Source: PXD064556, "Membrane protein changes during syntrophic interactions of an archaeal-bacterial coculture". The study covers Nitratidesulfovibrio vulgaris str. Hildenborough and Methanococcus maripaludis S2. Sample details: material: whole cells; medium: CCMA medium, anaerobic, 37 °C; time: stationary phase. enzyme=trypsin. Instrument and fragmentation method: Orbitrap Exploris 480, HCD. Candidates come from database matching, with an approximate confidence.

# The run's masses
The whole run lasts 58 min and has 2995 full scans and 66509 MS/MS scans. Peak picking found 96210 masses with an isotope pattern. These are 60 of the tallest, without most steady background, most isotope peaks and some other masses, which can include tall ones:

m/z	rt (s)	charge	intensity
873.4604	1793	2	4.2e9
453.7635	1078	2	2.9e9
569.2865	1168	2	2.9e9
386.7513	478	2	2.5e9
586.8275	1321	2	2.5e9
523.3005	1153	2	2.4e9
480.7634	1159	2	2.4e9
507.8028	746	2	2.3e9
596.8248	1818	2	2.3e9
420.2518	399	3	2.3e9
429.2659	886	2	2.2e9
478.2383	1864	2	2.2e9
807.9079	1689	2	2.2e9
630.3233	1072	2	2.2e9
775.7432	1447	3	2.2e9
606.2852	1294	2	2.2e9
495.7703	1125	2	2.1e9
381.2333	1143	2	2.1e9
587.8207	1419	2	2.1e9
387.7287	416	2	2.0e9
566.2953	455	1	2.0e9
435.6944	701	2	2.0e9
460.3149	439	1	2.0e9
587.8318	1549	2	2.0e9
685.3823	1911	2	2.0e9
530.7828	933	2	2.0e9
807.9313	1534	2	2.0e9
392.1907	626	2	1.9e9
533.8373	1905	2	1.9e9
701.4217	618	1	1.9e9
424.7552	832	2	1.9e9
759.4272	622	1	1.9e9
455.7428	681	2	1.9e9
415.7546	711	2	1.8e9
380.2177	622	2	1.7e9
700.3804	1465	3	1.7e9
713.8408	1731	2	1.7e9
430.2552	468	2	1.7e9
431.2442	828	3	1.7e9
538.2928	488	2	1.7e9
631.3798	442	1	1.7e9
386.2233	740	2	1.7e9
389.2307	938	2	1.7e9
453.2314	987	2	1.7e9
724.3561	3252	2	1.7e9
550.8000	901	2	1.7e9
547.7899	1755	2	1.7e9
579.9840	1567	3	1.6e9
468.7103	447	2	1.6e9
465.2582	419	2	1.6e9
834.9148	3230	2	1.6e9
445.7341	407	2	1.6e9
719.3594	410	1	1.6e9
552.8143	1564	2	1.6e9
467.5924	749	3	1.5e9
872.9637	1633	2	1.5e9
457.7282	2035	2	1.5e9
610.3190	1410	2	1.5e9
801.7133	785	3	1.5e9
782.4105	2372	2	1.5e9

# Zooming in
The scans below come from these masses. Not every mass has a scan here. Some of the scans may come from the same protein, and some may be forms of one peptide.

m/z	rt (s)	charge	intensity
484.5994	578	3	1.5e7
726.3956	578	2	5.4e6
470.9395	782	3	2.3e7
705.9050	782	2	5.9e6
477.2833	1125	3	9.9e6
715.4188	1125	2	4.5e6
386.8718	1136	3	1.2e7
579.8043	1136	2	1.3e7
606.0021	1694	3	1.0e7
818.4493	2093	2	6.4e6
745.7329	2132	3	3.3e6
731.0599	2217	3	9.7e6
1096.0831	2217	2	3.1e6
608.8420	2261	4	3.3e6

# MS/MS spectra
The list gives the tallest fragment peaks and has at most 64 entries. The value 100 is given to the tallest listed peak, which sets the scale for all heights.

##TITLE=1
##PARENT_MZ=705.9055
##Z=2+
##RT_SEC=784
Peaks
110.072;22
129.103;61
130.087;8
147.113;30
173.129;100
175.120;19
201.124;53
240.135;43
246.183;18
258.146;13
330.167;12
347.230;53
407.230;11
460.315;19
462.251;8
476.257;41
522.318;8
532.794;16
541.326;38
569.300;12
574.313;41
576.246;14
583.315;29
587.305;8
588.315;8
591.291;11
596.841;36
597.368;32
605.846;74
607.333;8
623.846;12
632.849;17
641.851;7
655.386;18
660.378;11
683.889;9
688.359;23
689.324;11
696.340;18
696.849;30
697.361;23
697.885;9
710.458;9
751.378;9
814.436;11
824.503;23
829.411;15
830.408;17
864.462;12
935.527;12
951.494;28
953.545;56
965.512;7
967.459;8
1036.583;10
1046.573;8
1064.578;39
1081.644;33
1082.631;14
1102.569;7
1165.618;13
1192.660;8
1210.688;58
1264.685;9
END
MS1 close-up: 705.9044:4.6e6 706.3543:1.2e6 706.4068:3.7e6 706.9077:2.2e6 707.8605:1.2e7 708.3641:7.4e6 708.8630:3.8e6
Best candidate: TVEKENLHITVK, probability 99%
Marked peaks: y1 +K at 147.11, y2 +V at 246.18, y3 +T at 347.23, y4 +I at 460.32, y5 +H at 597.37, y6 +L at 710.46, y7 +N at 824.50, y8 +E at 953.55, y9 +K at 1081.64, y9^2+ at 541.33, y10 +E at 1210.69, y10^2+ at 605.85, y11^2+ +V at 655.39, b2 +TV at 201.12, b3 +E at 330.17, b5 +KE at 587.31, b7 +NL at 814.44, b8 +H at 951.49, b8^2+ at 476.26, b9 +I at 1064.58, b9^2+ at 532.79, b10 +T at 1165.62, b10^2+ at 583.32, b11 +V at 1264.69, b11^2+ at 632.85, y1-H2O at 129.10, y1-NH3 at 130.09, y8-H2O at 935.53, y10-H2O at 1192.66, y10-H2O^2+ at 596.84, b5-H2O at 569.30, b9-H2O at 1046.57, b10-H2O^2+ at 574.31, b11-H2O^2+ at 623.85, a2 at 173.13, a9 at 1036.58, internal-EK-H2O at 240.14, internal-EK at 258.15, immonium H at 110.07

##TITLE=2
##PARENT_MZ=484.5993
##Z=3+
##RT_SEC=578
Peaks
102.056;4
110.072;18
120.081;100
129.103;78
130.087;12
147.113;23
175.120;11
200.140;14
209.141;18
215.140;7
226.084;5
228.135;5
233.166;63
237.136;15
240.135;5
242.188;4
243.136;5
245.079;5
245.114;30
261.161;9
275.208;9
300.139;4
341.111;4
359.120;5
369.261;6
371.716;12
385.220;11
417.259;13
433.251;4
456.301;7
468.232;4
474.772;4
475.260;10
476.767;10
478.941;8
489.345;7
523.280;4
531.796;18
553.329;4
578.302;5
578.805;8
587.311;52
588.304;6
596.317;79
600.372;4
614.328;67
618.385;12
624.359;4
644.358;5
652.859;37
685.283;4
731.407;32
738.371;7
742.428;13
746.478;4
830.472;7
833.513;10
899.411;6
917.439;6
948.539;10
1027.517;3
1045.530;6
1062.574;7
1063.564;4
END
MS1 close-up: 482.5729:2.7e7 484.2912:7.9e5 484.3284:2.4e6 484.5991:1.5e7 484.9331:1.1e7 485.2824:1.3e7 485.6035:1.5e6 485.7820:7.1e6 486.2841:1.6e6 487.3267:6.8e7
Best candidate: FIENDSKETLKK, probability 99%
Marked peaks: y1 +K at 147.11, y2 +K at 275.21, y4 +TL at 489.35, y5 +E at 618.39, y6 +K at 746.48, y7 +S at 833.51, y7^2+ at 417.26, y8 +D at 948.54, y8^2+ at 474.77, y9 +N at 1062.57, y9^2+ at 531.80, y10^2+ +E at 596.32, y11^2+ +I at 652.86, b2 +FI at 261.16, y1-H2O at 129.10, y1-NH3 at 130.09, y5-H2O at 600.37, y9-NH3^2+ at 523.28, y10-H2O^2+ at 587.31, a2 at 233.17, internal-TL at 215.14, internal-LK at 242.19, internal-IE at 243.14, internal-END-H2O at 341.11, internal-END at 359.12, immonium E at 102.06, immonium F at 120.08

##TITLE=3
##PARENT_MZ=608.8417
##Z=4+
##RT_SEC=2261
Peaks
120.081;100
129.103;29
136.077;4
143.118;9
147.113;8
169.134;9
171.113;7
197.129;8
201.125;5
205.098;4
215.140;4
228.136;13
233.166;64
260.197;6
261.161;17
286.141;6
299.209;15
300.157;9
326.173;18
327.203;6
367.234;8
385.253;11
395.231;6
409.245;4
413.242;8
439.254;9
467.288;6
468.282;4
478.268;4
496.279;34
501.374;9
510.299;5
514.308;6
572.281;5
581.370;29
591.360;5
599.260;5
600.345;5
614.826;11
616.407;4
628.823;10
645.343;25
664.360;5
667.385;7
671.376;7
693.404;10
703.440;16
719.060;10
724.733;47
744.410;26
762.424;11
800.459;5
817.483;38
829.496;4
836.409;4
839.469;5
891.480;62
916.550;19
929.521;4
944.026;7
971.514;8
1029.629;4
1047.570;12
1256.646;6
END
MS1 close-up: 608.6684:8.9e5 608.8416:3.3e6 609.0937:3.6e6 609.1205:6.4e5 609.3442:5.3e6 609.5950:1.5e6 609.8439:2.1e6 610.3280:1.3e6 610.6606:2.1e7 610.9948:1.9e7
Best candidate: FLGDIDDKKLEEIVNSDLKIK, probability 99%
Marked peaks: y1 +K at 147.11, y2 +I at 260.20, y4 +LK at 501.37, y5 +D at 616.41, y6 +S at 703.44, y7 +N at 817.48, y7^2+ at 409.25, y8 +V at 916.55, y9 +I at 1029.63, y13^3+ at 510.30, y16^2+ +DDK at 944.03, y17^3+ +I at 667.39, y19^3+ +GD at 724.73, y20^3+ +L at 762.42, b2 +FL at 261.16, y1-H2O at 129.10, y7-NH3 at 800.46, b11-H2O at 1256.65, b11-H2O^2+ at 628.82, a2 at 233.17, internal-LG-CO at 143.12, internal-LG at 171.11, internal-LGD at 286.14, internal-IVN at 327.20, immonium F at 120.08

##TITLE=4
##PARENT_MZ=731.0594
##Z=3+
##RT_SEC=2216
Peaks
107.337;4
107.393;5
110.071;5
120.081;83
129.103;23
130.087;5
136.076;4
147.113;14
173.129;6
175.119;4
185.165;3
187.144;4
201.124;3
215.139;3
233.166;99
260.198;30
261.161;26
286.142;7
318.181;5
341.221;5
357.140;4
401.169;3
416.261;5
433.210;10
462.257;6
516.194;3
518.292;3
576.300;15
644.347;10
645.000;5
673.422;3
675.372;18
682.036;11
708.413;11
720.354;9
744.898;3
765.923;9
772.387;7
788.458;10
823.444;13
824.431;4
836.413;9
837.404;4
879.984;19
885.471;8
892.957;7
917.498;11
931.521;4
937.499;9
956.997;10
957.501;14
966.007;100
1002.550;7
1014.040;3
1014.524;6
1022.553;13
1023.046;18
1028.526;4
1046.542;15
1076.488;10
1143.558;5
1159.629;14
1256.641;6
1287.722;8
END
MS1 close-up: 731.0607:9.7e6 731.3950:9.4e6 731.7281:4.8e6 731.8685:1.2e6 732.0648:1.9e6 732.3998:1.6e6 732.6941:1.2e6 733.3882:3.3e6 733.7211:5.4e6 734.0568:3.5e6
Against scan 3, this peptide measures about 241.18 Da lighter. The peaks in common include that scan's b2, y1 and y2. Shifted by that mass, divided by the ion's charge: that scan's y6 to 462.26 (y4 here), y7 to 576.30 (y5 here), y8 to 675.37 (y6 here), y9 to 788.46 (y7 here), y16^2+ to 823.44 (y14^2+ here).
Best candidate: FLGDIDDKKLEEIVNSDLK, probability 99%
Marked peaks: y1 +K at 147.11, y2 +L at 260.20, y4 +SD at 462.26, y5 +N at 576.30, y6 +V at 675.37, y7 +I at 788.46, y8 +E at 917.50, y9 +E at 1046.54, y10 +L at 1159.63, y11 +K at 1287.72, y12^2+ +K at 708.41, y13^2+ +D at 765.92, y14^2+ +D at 823.44, y15^2+ +I at 879.98, y16^2+ +D at 937.50, y17^2+ +G at 966.01, y18^2+ +L at 1022.55, y18^3+ at 682.04, b2 +FL at 261.16, b3 +G at 318.18, b4 +D at 433.21, y1-H2O at 129.10, y1-NH3 at 130.09, y9-H2O at 1028.53, y17-H2O^2+ at 957.00, y17-NH3^2+ at 957.50, b9-H2O at 1014.52, a2 at 233.17, internal-LGD at 286.14, internal-GDID at 401.17, immonium F at 120.08, y18^2+ M+1 at 1023.05

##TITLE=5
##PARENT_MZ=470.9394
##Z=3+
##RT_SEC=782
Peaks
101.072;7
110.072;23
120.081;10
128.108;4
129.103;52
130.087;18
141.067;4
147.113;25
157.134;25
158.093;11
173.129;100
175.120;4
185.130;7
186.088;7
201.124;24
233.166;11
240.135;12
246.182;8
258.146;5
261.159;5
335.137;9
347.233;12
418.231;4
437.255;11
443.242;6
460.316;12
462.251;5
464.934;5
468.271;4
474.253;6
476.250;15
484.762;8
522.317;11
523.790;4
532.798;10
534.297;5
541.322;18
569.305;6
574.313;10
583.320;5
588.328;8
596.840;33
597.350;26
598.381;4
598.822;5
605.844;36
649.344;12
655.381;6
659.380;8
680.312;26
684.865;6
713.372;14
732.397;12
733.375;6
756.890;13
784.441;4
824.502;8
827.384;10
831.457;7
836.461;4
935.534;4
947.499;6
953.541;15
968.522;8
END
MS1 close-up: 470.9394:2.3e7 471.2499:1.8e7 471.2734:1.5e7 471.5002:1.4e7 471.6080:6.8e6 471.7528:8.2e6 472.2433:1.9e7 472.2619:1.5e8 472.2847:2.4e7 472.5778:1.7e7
The same neutral mass as scan 1, in a different charge state and at about the same time. Recurring here: that scan's y2, y3, y4, y7, y8, y9^2+, y10^2+ and y11^2+.
Best candidate: TVEKENLHITVK, probability 99%
Marked peaks: y1 +K at 147.11, y2 +V at 246.18, y3 +T at 347.23, y4 +I at 460.32, y7 +NLH at 824.50, y8 +E at 953.54, y9^2+ +K at 541.32, y10^2+ +E at 605.84, y11^2+ +V at 655.38, y11^3+ at 437.26, b2 +TV at 201.12, b8^2+ at 476.25, b9^2+ +I at 532.80, b10^2+ +T at 583.32, y1-H2O at 129.10, y1-NH3 at 130.09, y8-H2O at 935.53, y8-H2O^2+ at 468.27, y10-H2O^2+ at 596.84, b9-H2O^2+ at 523.79, b10-H2O^2+ at 574.31, a2 at 173.13, parent-H2O^3+ at 464.93, internal-EK-H2O at 240.14, internal-EK at 258.15, immonium H at 110.07

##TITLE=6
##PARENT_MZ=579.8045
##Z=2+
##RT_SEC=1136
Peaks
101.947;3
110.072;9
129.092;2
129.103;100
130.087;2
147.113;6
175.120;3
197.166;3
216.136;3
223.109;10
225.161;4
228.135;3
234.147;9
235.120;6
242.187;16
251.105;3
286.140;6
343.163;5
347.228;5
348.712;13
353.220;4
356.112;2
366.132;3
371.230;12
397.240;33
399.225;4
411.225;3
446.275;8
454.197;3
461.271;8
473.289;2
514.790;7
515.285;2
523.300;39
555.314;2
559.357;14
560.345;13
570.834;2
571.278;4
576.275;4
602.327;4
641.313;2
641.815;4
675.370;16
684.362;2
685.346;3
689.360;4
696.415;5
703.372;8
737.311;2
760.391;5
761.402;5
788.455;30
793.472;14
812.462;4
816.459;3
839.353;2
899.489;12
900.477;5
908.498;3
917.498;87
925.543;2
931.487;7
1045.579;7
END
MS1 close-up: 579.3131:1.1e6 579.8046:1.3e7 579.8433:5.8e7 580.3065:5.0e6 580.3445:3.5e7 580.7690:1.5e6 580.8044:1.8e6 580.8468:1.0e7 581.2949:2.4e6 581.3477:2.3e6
Best candidate: SYDPHITLGR, probability 99%
Marked peaks: y1 +R at 175.12, y4 +TLG at 446.28, y5 +I at 559.36, y6 +H at 696.42, y6^2+ at 348.71, y7 +P at 793.47, y7^2+ at 397.24, y8 +D at 908.50, b2 +SY at 251.11, b3 +D at 366.13, a2 at 223.11, immonium H at 110.07
Likely co-fragmented peptide: LKELDVNLSK/2 at m/z 579.84, with y1 at 147.11, y2 at 234.15, b2 at 242.19, y3 at 347.23, b3 at 371.23, y4 at 461.27, y5 at 560.35, y6 at 675.37, y7 at 788.46, y8 at 917.50, b8 at 925.54

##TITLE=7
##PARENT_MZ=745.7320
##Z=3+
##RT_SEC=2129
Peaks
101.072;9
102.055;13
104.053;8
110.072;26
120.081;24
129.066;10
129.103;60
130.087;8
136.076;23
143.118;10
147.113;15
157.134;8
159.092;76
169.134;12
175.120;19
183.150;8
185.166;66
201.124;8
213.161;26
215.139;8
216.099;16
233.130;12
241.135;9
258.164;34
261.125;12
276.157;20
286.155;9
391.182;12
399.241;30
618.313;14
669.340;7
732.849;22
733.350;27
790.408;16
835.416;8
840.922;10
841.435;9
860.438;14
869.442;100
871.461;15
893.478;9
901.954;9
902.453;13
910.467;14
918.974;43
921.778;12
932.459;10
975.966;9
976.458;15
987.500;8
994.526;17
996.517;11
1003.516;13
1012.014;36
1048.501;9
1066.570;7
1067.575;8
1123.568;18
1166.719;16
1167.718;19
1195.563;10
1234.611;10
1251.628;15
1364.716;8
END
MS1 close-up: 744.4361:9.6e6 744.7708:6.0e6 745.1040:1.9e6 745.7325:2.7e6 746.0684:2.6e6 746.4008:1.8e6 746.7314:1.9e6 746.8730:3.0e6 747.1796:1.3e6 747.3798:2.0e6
Best candidate: VIWVGTTNLQETFKNIDEK, probability 99%
Marked peaks: y1 +K at 147.11, y2 +E at 276.16, y3 +D at 391.18, y5 +NI at 618.31, y7 +FK at 893.48, y8 +T at 994.53, y9 +E at 1123.57, y10 +Q at 1251.63, y11 +L at 1364.72, y13^2+ +TN at 790.41, y14^2+ +T at 840.92, y15^2+ +G at 869.44, y16^2+ +V at 918.97, y17^2+ +W at 1012.01, b2 +VI at 213.16, b3 +W at 399.24, y1-H2O at 129.10, y1-NH3 at 130.09, y10-NH3 at 1234.61, y15-H2O^2+ at 860.44, y16-NH3^2+ at 910.47, a2 at 185.17, internal-TN at 216.10, internal-WV at 286.16, immonium Q at 101.07, immonium E at 102.06, immonium F at 120.08, immonium W at 159.09

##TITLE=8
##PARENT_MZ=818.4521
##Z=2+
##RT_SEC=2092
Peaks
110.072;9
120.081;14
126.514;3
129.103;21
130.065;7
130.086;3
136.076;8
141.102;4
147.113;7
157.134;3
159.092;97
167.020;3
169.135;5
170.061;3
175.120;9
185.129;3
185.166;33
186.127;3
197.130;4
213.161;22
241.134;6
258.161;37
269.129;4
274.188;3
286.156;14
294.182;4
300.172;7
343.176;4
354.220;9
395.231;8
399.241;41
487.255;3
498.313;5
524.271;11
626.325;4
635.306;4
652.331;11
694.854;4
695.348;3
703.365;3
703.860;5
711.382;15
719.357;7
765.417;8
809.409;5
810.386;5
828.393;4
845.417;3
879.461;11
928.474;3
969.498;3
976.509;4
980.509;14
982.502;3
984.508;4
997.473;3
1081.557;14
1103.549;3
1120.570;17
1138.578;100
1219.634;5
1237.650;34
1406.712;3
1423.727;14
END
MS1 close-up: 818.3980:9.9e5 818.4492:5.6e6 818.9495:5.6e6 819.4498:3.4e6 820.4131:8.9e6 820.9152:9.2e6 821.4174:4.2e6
Compared with scan 7, the neutral mass is about 599.28 Da lighter. The peaks in common include that scan's b2, b3 and y1. Moved by the same mass: that scan's y8 to 395.23 (y3 here), y9 to 524.27 (y4 here), y10 to 652.33 (y5 here), y11 to 765.42 (y6 here).
Best candidate: VIWVGTTNLQETFK, probability 90%
Marked peaks: y1 +K at 147.11, y2 +F at 294.18, y3 +T at 395.23, y4 +E at 524.27, y5 +Q at 652.33, y6 +L at 765.42, y7 +N at 879.46, y8 +T at 980.51, y9 +T at 1081.56, y10 +G at 1138.58, y11 +V at 1237.65, y12 +W at 1423.73, b2 +VI at 213.16, b3 +W at 399.24, b4 +V at 498.31, y1-H2O at 129.10, y1-NH3 at 130.09, y5-NH3 at 635.31, y10-H2O at 1120.57, y11-H2O at 1219.63, y12-NH3 at 1406.71, y12-H2O^2+ at 703.37, y12-NH3^2+ at 703.86, a2 at 185.17, internal-WV-CO at 258.16, internal-WV at 286.16, internal-IW at 300.17, internal-WVG at 343.18, immonium F at 120.08, immonium W at 159.09

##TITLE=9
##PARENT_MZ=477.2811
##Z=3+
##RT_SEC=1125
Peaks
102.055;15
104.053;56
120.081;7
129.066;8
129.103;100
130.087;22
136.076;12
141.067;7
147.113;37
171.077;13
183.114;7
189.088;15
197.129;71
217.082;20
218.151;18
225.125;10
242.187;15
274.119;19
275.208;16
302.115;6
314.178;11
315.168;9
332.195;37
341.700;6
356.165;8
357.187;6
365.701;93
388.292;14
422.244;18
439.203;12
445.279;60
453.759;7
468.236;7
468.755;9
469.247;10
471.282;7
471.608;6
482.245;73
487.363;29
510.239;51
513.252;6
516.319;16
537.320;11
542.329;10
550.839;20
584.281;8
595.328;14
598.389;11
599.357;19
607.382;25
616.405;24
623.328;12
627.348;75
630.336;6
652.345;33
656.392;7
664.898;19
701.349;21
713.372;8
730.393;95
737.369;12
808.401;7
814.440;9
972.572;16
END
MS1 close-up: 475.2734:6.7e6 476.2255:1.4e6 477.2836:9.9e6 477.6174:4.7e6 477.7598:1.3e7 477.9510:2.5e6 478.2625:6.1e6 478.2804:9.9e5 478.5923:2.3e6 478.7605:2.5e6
Best candidate: TDLKENLEVLKK, probability 99%
Marked peaks: y1 +K at 147.11, y2 +K at 275.21, y3 +L at 388.29, y4 +V at 487.36, y5 +E at 616.41, y8 +ENL at 972.57, y9^2+ +K at 550.84, y10^2+ +L at 607.38, y11^2+ +D at 664.90, b2 +TD at 217.08, b6 at 701.35, b7 +L at 814.44, y1-H2O at 129.10, y1-NH3 at 130.09, y5-H2O at 598.39, y9-NH3^2+ at 542.33, a2 at 189.09, parent-H2O^3+ at 471.28, parent-NH3^3+ at 471.61, immonium E at 102.06

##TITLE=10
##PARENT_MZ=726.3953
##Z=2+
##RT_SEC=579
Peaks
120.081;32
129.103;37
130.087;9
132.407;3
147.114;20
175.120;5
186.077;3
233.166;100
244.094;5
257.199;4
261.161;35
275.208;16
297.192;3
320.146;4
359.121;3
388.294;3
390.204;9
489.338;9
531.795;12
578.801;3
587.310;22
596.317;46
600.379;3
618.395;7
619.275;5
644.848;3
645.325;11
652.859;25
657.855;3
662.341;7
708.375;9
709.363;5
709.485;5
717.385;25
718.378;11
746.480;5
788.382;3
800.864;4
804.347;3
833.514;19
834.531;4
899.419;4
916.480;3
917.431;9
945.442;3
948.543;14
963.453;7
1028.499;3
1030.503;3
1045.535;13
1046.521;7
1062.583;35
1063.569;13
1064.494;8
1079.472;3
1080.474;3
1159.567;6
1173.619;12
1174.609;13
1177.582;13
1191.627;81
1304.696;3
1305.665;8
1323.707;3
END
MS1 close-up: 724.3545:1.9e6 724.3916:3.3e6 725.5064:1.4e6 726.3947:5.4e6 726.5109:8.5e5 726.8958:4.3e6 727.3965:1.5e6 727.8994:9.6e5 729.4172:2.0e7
Same neutral mass as scan 2, at another charge and at about the same time. Recurring here: scan 2's y4, y6, y7, y8, y9, y9^2+, y10^2+ and y11^2+.
Best candidate: FIENDSKETLKK, probability 99%
Marked peaks: y1 +K at 147.11, y2 +K at 275.21, y3 +L at 388.29, y4 +T at 489.34, y6 +KE at 746.48, y7 +S at 833.51, y8 +D at 948.54, y9 +N at 1062.58, y9^2+ at 531.80, y10 +E at 1191.63, y10^2+ at 596.32, y11^2+ +I at 652.86, b2 +FI at 261.16, b3 +E at 390.20, b5 +ND at 619.28, b8 +SKE at 963.45, b9 +T at 1064.49, b10 +L at 1177.58, b11 +K at 1305.67, y1-H2O at 129.10, y1-NH3 at 130.09, y2-H2O at 257.20, y5-H2O at 600.38, y10-H2O at 1173.62, y10-NH3 at 1174.61, y10-H2O^2+ at 587.31, b8-H2O at 945.44, b10-H2O at 1159.57, a2 at 233.17, parent-H2O^2+ at 717.39, internal-EN at 244.09, internal-END at 359.12, immonium F at 120.08

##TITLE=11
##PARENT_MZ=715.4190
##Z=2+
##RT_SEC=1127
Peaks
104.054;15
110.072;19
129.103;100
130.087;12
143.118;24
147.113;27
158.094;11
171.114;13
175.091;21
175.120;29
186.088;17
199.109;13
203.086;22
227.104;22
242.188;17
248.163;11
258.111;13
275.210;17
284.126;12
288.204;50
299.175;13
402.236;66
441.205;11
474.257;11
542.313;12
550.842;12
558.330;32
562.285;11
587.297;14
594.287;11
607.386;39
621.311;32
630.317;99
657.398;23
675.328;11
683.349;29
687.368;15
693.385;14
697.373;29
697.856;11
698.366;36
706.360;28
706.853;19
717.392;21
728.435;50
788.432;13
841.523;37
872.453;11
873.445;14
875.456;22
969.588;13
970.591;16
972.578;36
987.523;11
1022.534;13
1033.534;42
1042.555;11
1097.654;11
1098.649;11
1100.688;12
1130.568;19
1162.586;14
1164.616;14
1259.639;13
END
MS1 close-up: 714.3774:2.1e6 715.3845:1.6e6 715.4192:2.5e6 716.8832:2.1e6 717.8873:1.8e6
The same neutral mass as scan 9, at another charge and at about the same time. Recurring here: scan 9's y1, y2, y8, y9^2+ and y10^2+.
Best candidate: TDLKENLEVLKK, probability 85%
Marked peaks: y1 +K at 147.11, y2 +K at 275.21, y8 at 972.58, y9 +K at 1100.69, y9^2+ at 550.84, y10^2+ +L at 607.39, b5 at 587.30, b9 at 1042.56, y1-H2O at 129.10, y1-NH3 at 130.09, b6-H2O at 683.35

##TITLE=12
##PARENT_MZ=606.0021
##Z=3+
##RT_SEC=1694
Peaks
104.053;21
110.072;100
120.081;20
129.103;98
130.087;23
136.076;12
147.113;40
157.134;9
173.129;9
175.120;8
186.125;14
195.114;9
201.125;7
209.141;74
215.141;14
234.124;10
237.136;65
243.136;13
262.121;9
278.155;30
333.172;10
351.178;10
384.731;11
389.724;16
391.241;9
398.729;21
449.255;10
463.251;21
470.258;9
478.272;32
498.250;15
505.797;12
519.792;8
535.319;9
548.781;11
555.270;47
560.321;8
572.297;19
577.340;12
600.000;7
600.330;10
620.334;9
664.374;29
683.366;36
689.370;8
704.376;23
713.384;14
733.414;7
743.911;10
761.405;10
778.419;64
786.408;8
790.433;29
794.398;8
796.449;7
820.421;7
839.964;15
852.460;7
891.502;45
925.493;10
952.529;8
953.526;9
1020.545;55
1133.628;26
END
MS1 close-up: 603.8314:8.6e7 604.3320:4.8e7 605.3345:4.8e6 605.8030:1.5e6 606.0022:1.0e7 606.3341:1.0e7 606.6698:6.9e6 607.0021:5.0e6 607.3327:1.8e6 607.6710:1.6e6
Best candidate: HVNFGKIEINSVSLMK, probability 99%
Marked peaks: y1 +K at 147.11, y2 +M at 278.16, y3 +L at 391.24, y4 +S at 478.27, y5 +V at 577.34, y6 +S at 664.37, y7 +N at 778.42, y8 +I at 891.50, y9 +E at 1020.55, y10 +I at 1133.63, y13^2+ +FGK at 733.41, y14^2+ +N at 790.43, y15^2+ +V at 839.96, b2 +HV at 237.14, b3 +N at 351.18, b4 +F at 498.25, b5 +G at 555.27, b6 +K at 683.37, b7 +I at 796.45, b7^2+ at 398.73, b8 +E at 925.49, b8^2+ at 463.25, b9^2+ +I at 519.79, b11^2+ +NS at 620.33, b13^2+ +VS at 713.38, y1-H2O at 129.10, y1-NH3 at 130.09, b3-H2O at 333.17, b7-H2O^2+ at 389.72, b13-H2O^2+ at 704.38, b14-NH3^2+ at 761.41, a2 at 209.14, parent-H2O^3+ at 600.00, parent-NH3^3+ at 600.33, internal-SL-CO at 173.13, internal-GK at 186.13, internal-SL at 201.13, internal-IE-CO at 215.14, internal-NF-CO at 234.12, internal-IE at 243.14, internal-NF at 262.12, immonium M at 104.05, immonium H at 110.07, immonium F at 120.08

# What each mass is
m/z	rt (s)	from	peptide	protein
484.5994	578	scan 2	FIENDSKETLKK	LigT
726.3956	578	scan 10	FIENDSKETLKK	LigT
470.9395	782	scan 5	TVEKENLHITVK	LigT
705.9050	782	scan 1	TVEKENLHITVK	LigT
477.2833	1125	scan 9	TDLKENLEVLKK	LigT
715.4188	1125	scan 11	TDLKENLEVLKK	LigT
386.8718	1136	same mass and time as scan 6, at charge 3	SYDPHITLGR	LigT
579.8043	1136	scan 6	SYDPHITLGR	LigT
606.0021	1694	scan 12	HVNFGKIEINSVSLMK	LigT
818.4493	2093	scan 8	VIWVGTTNLQETFK	LigT
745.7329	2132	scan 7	VIWVGTTNLQETFKNIDEK	LigT
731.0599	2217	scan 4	FLGDIDDKKLEEIVNSDLK	LigT
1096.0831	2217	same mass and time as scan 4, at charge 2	FLGDIDDKKLEEIVNSDLK	LigT
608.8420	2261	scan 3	FLGDIDDKKLEEIVNSDLKIK	LigT

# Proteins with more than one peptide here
- Scans 1, 2, 3, 4, 5, 6, 7, 8, 9, 10, 11 and 12: 9 peptides of RNA 2',3'-cyclic phosphodiesterase (LigT, Q6LZL3, Methanococcus maripaludis). These scans cover residues 11-22, 31-63, 83-101, 112-121, 124-135 and 142-157 of its 174 residues.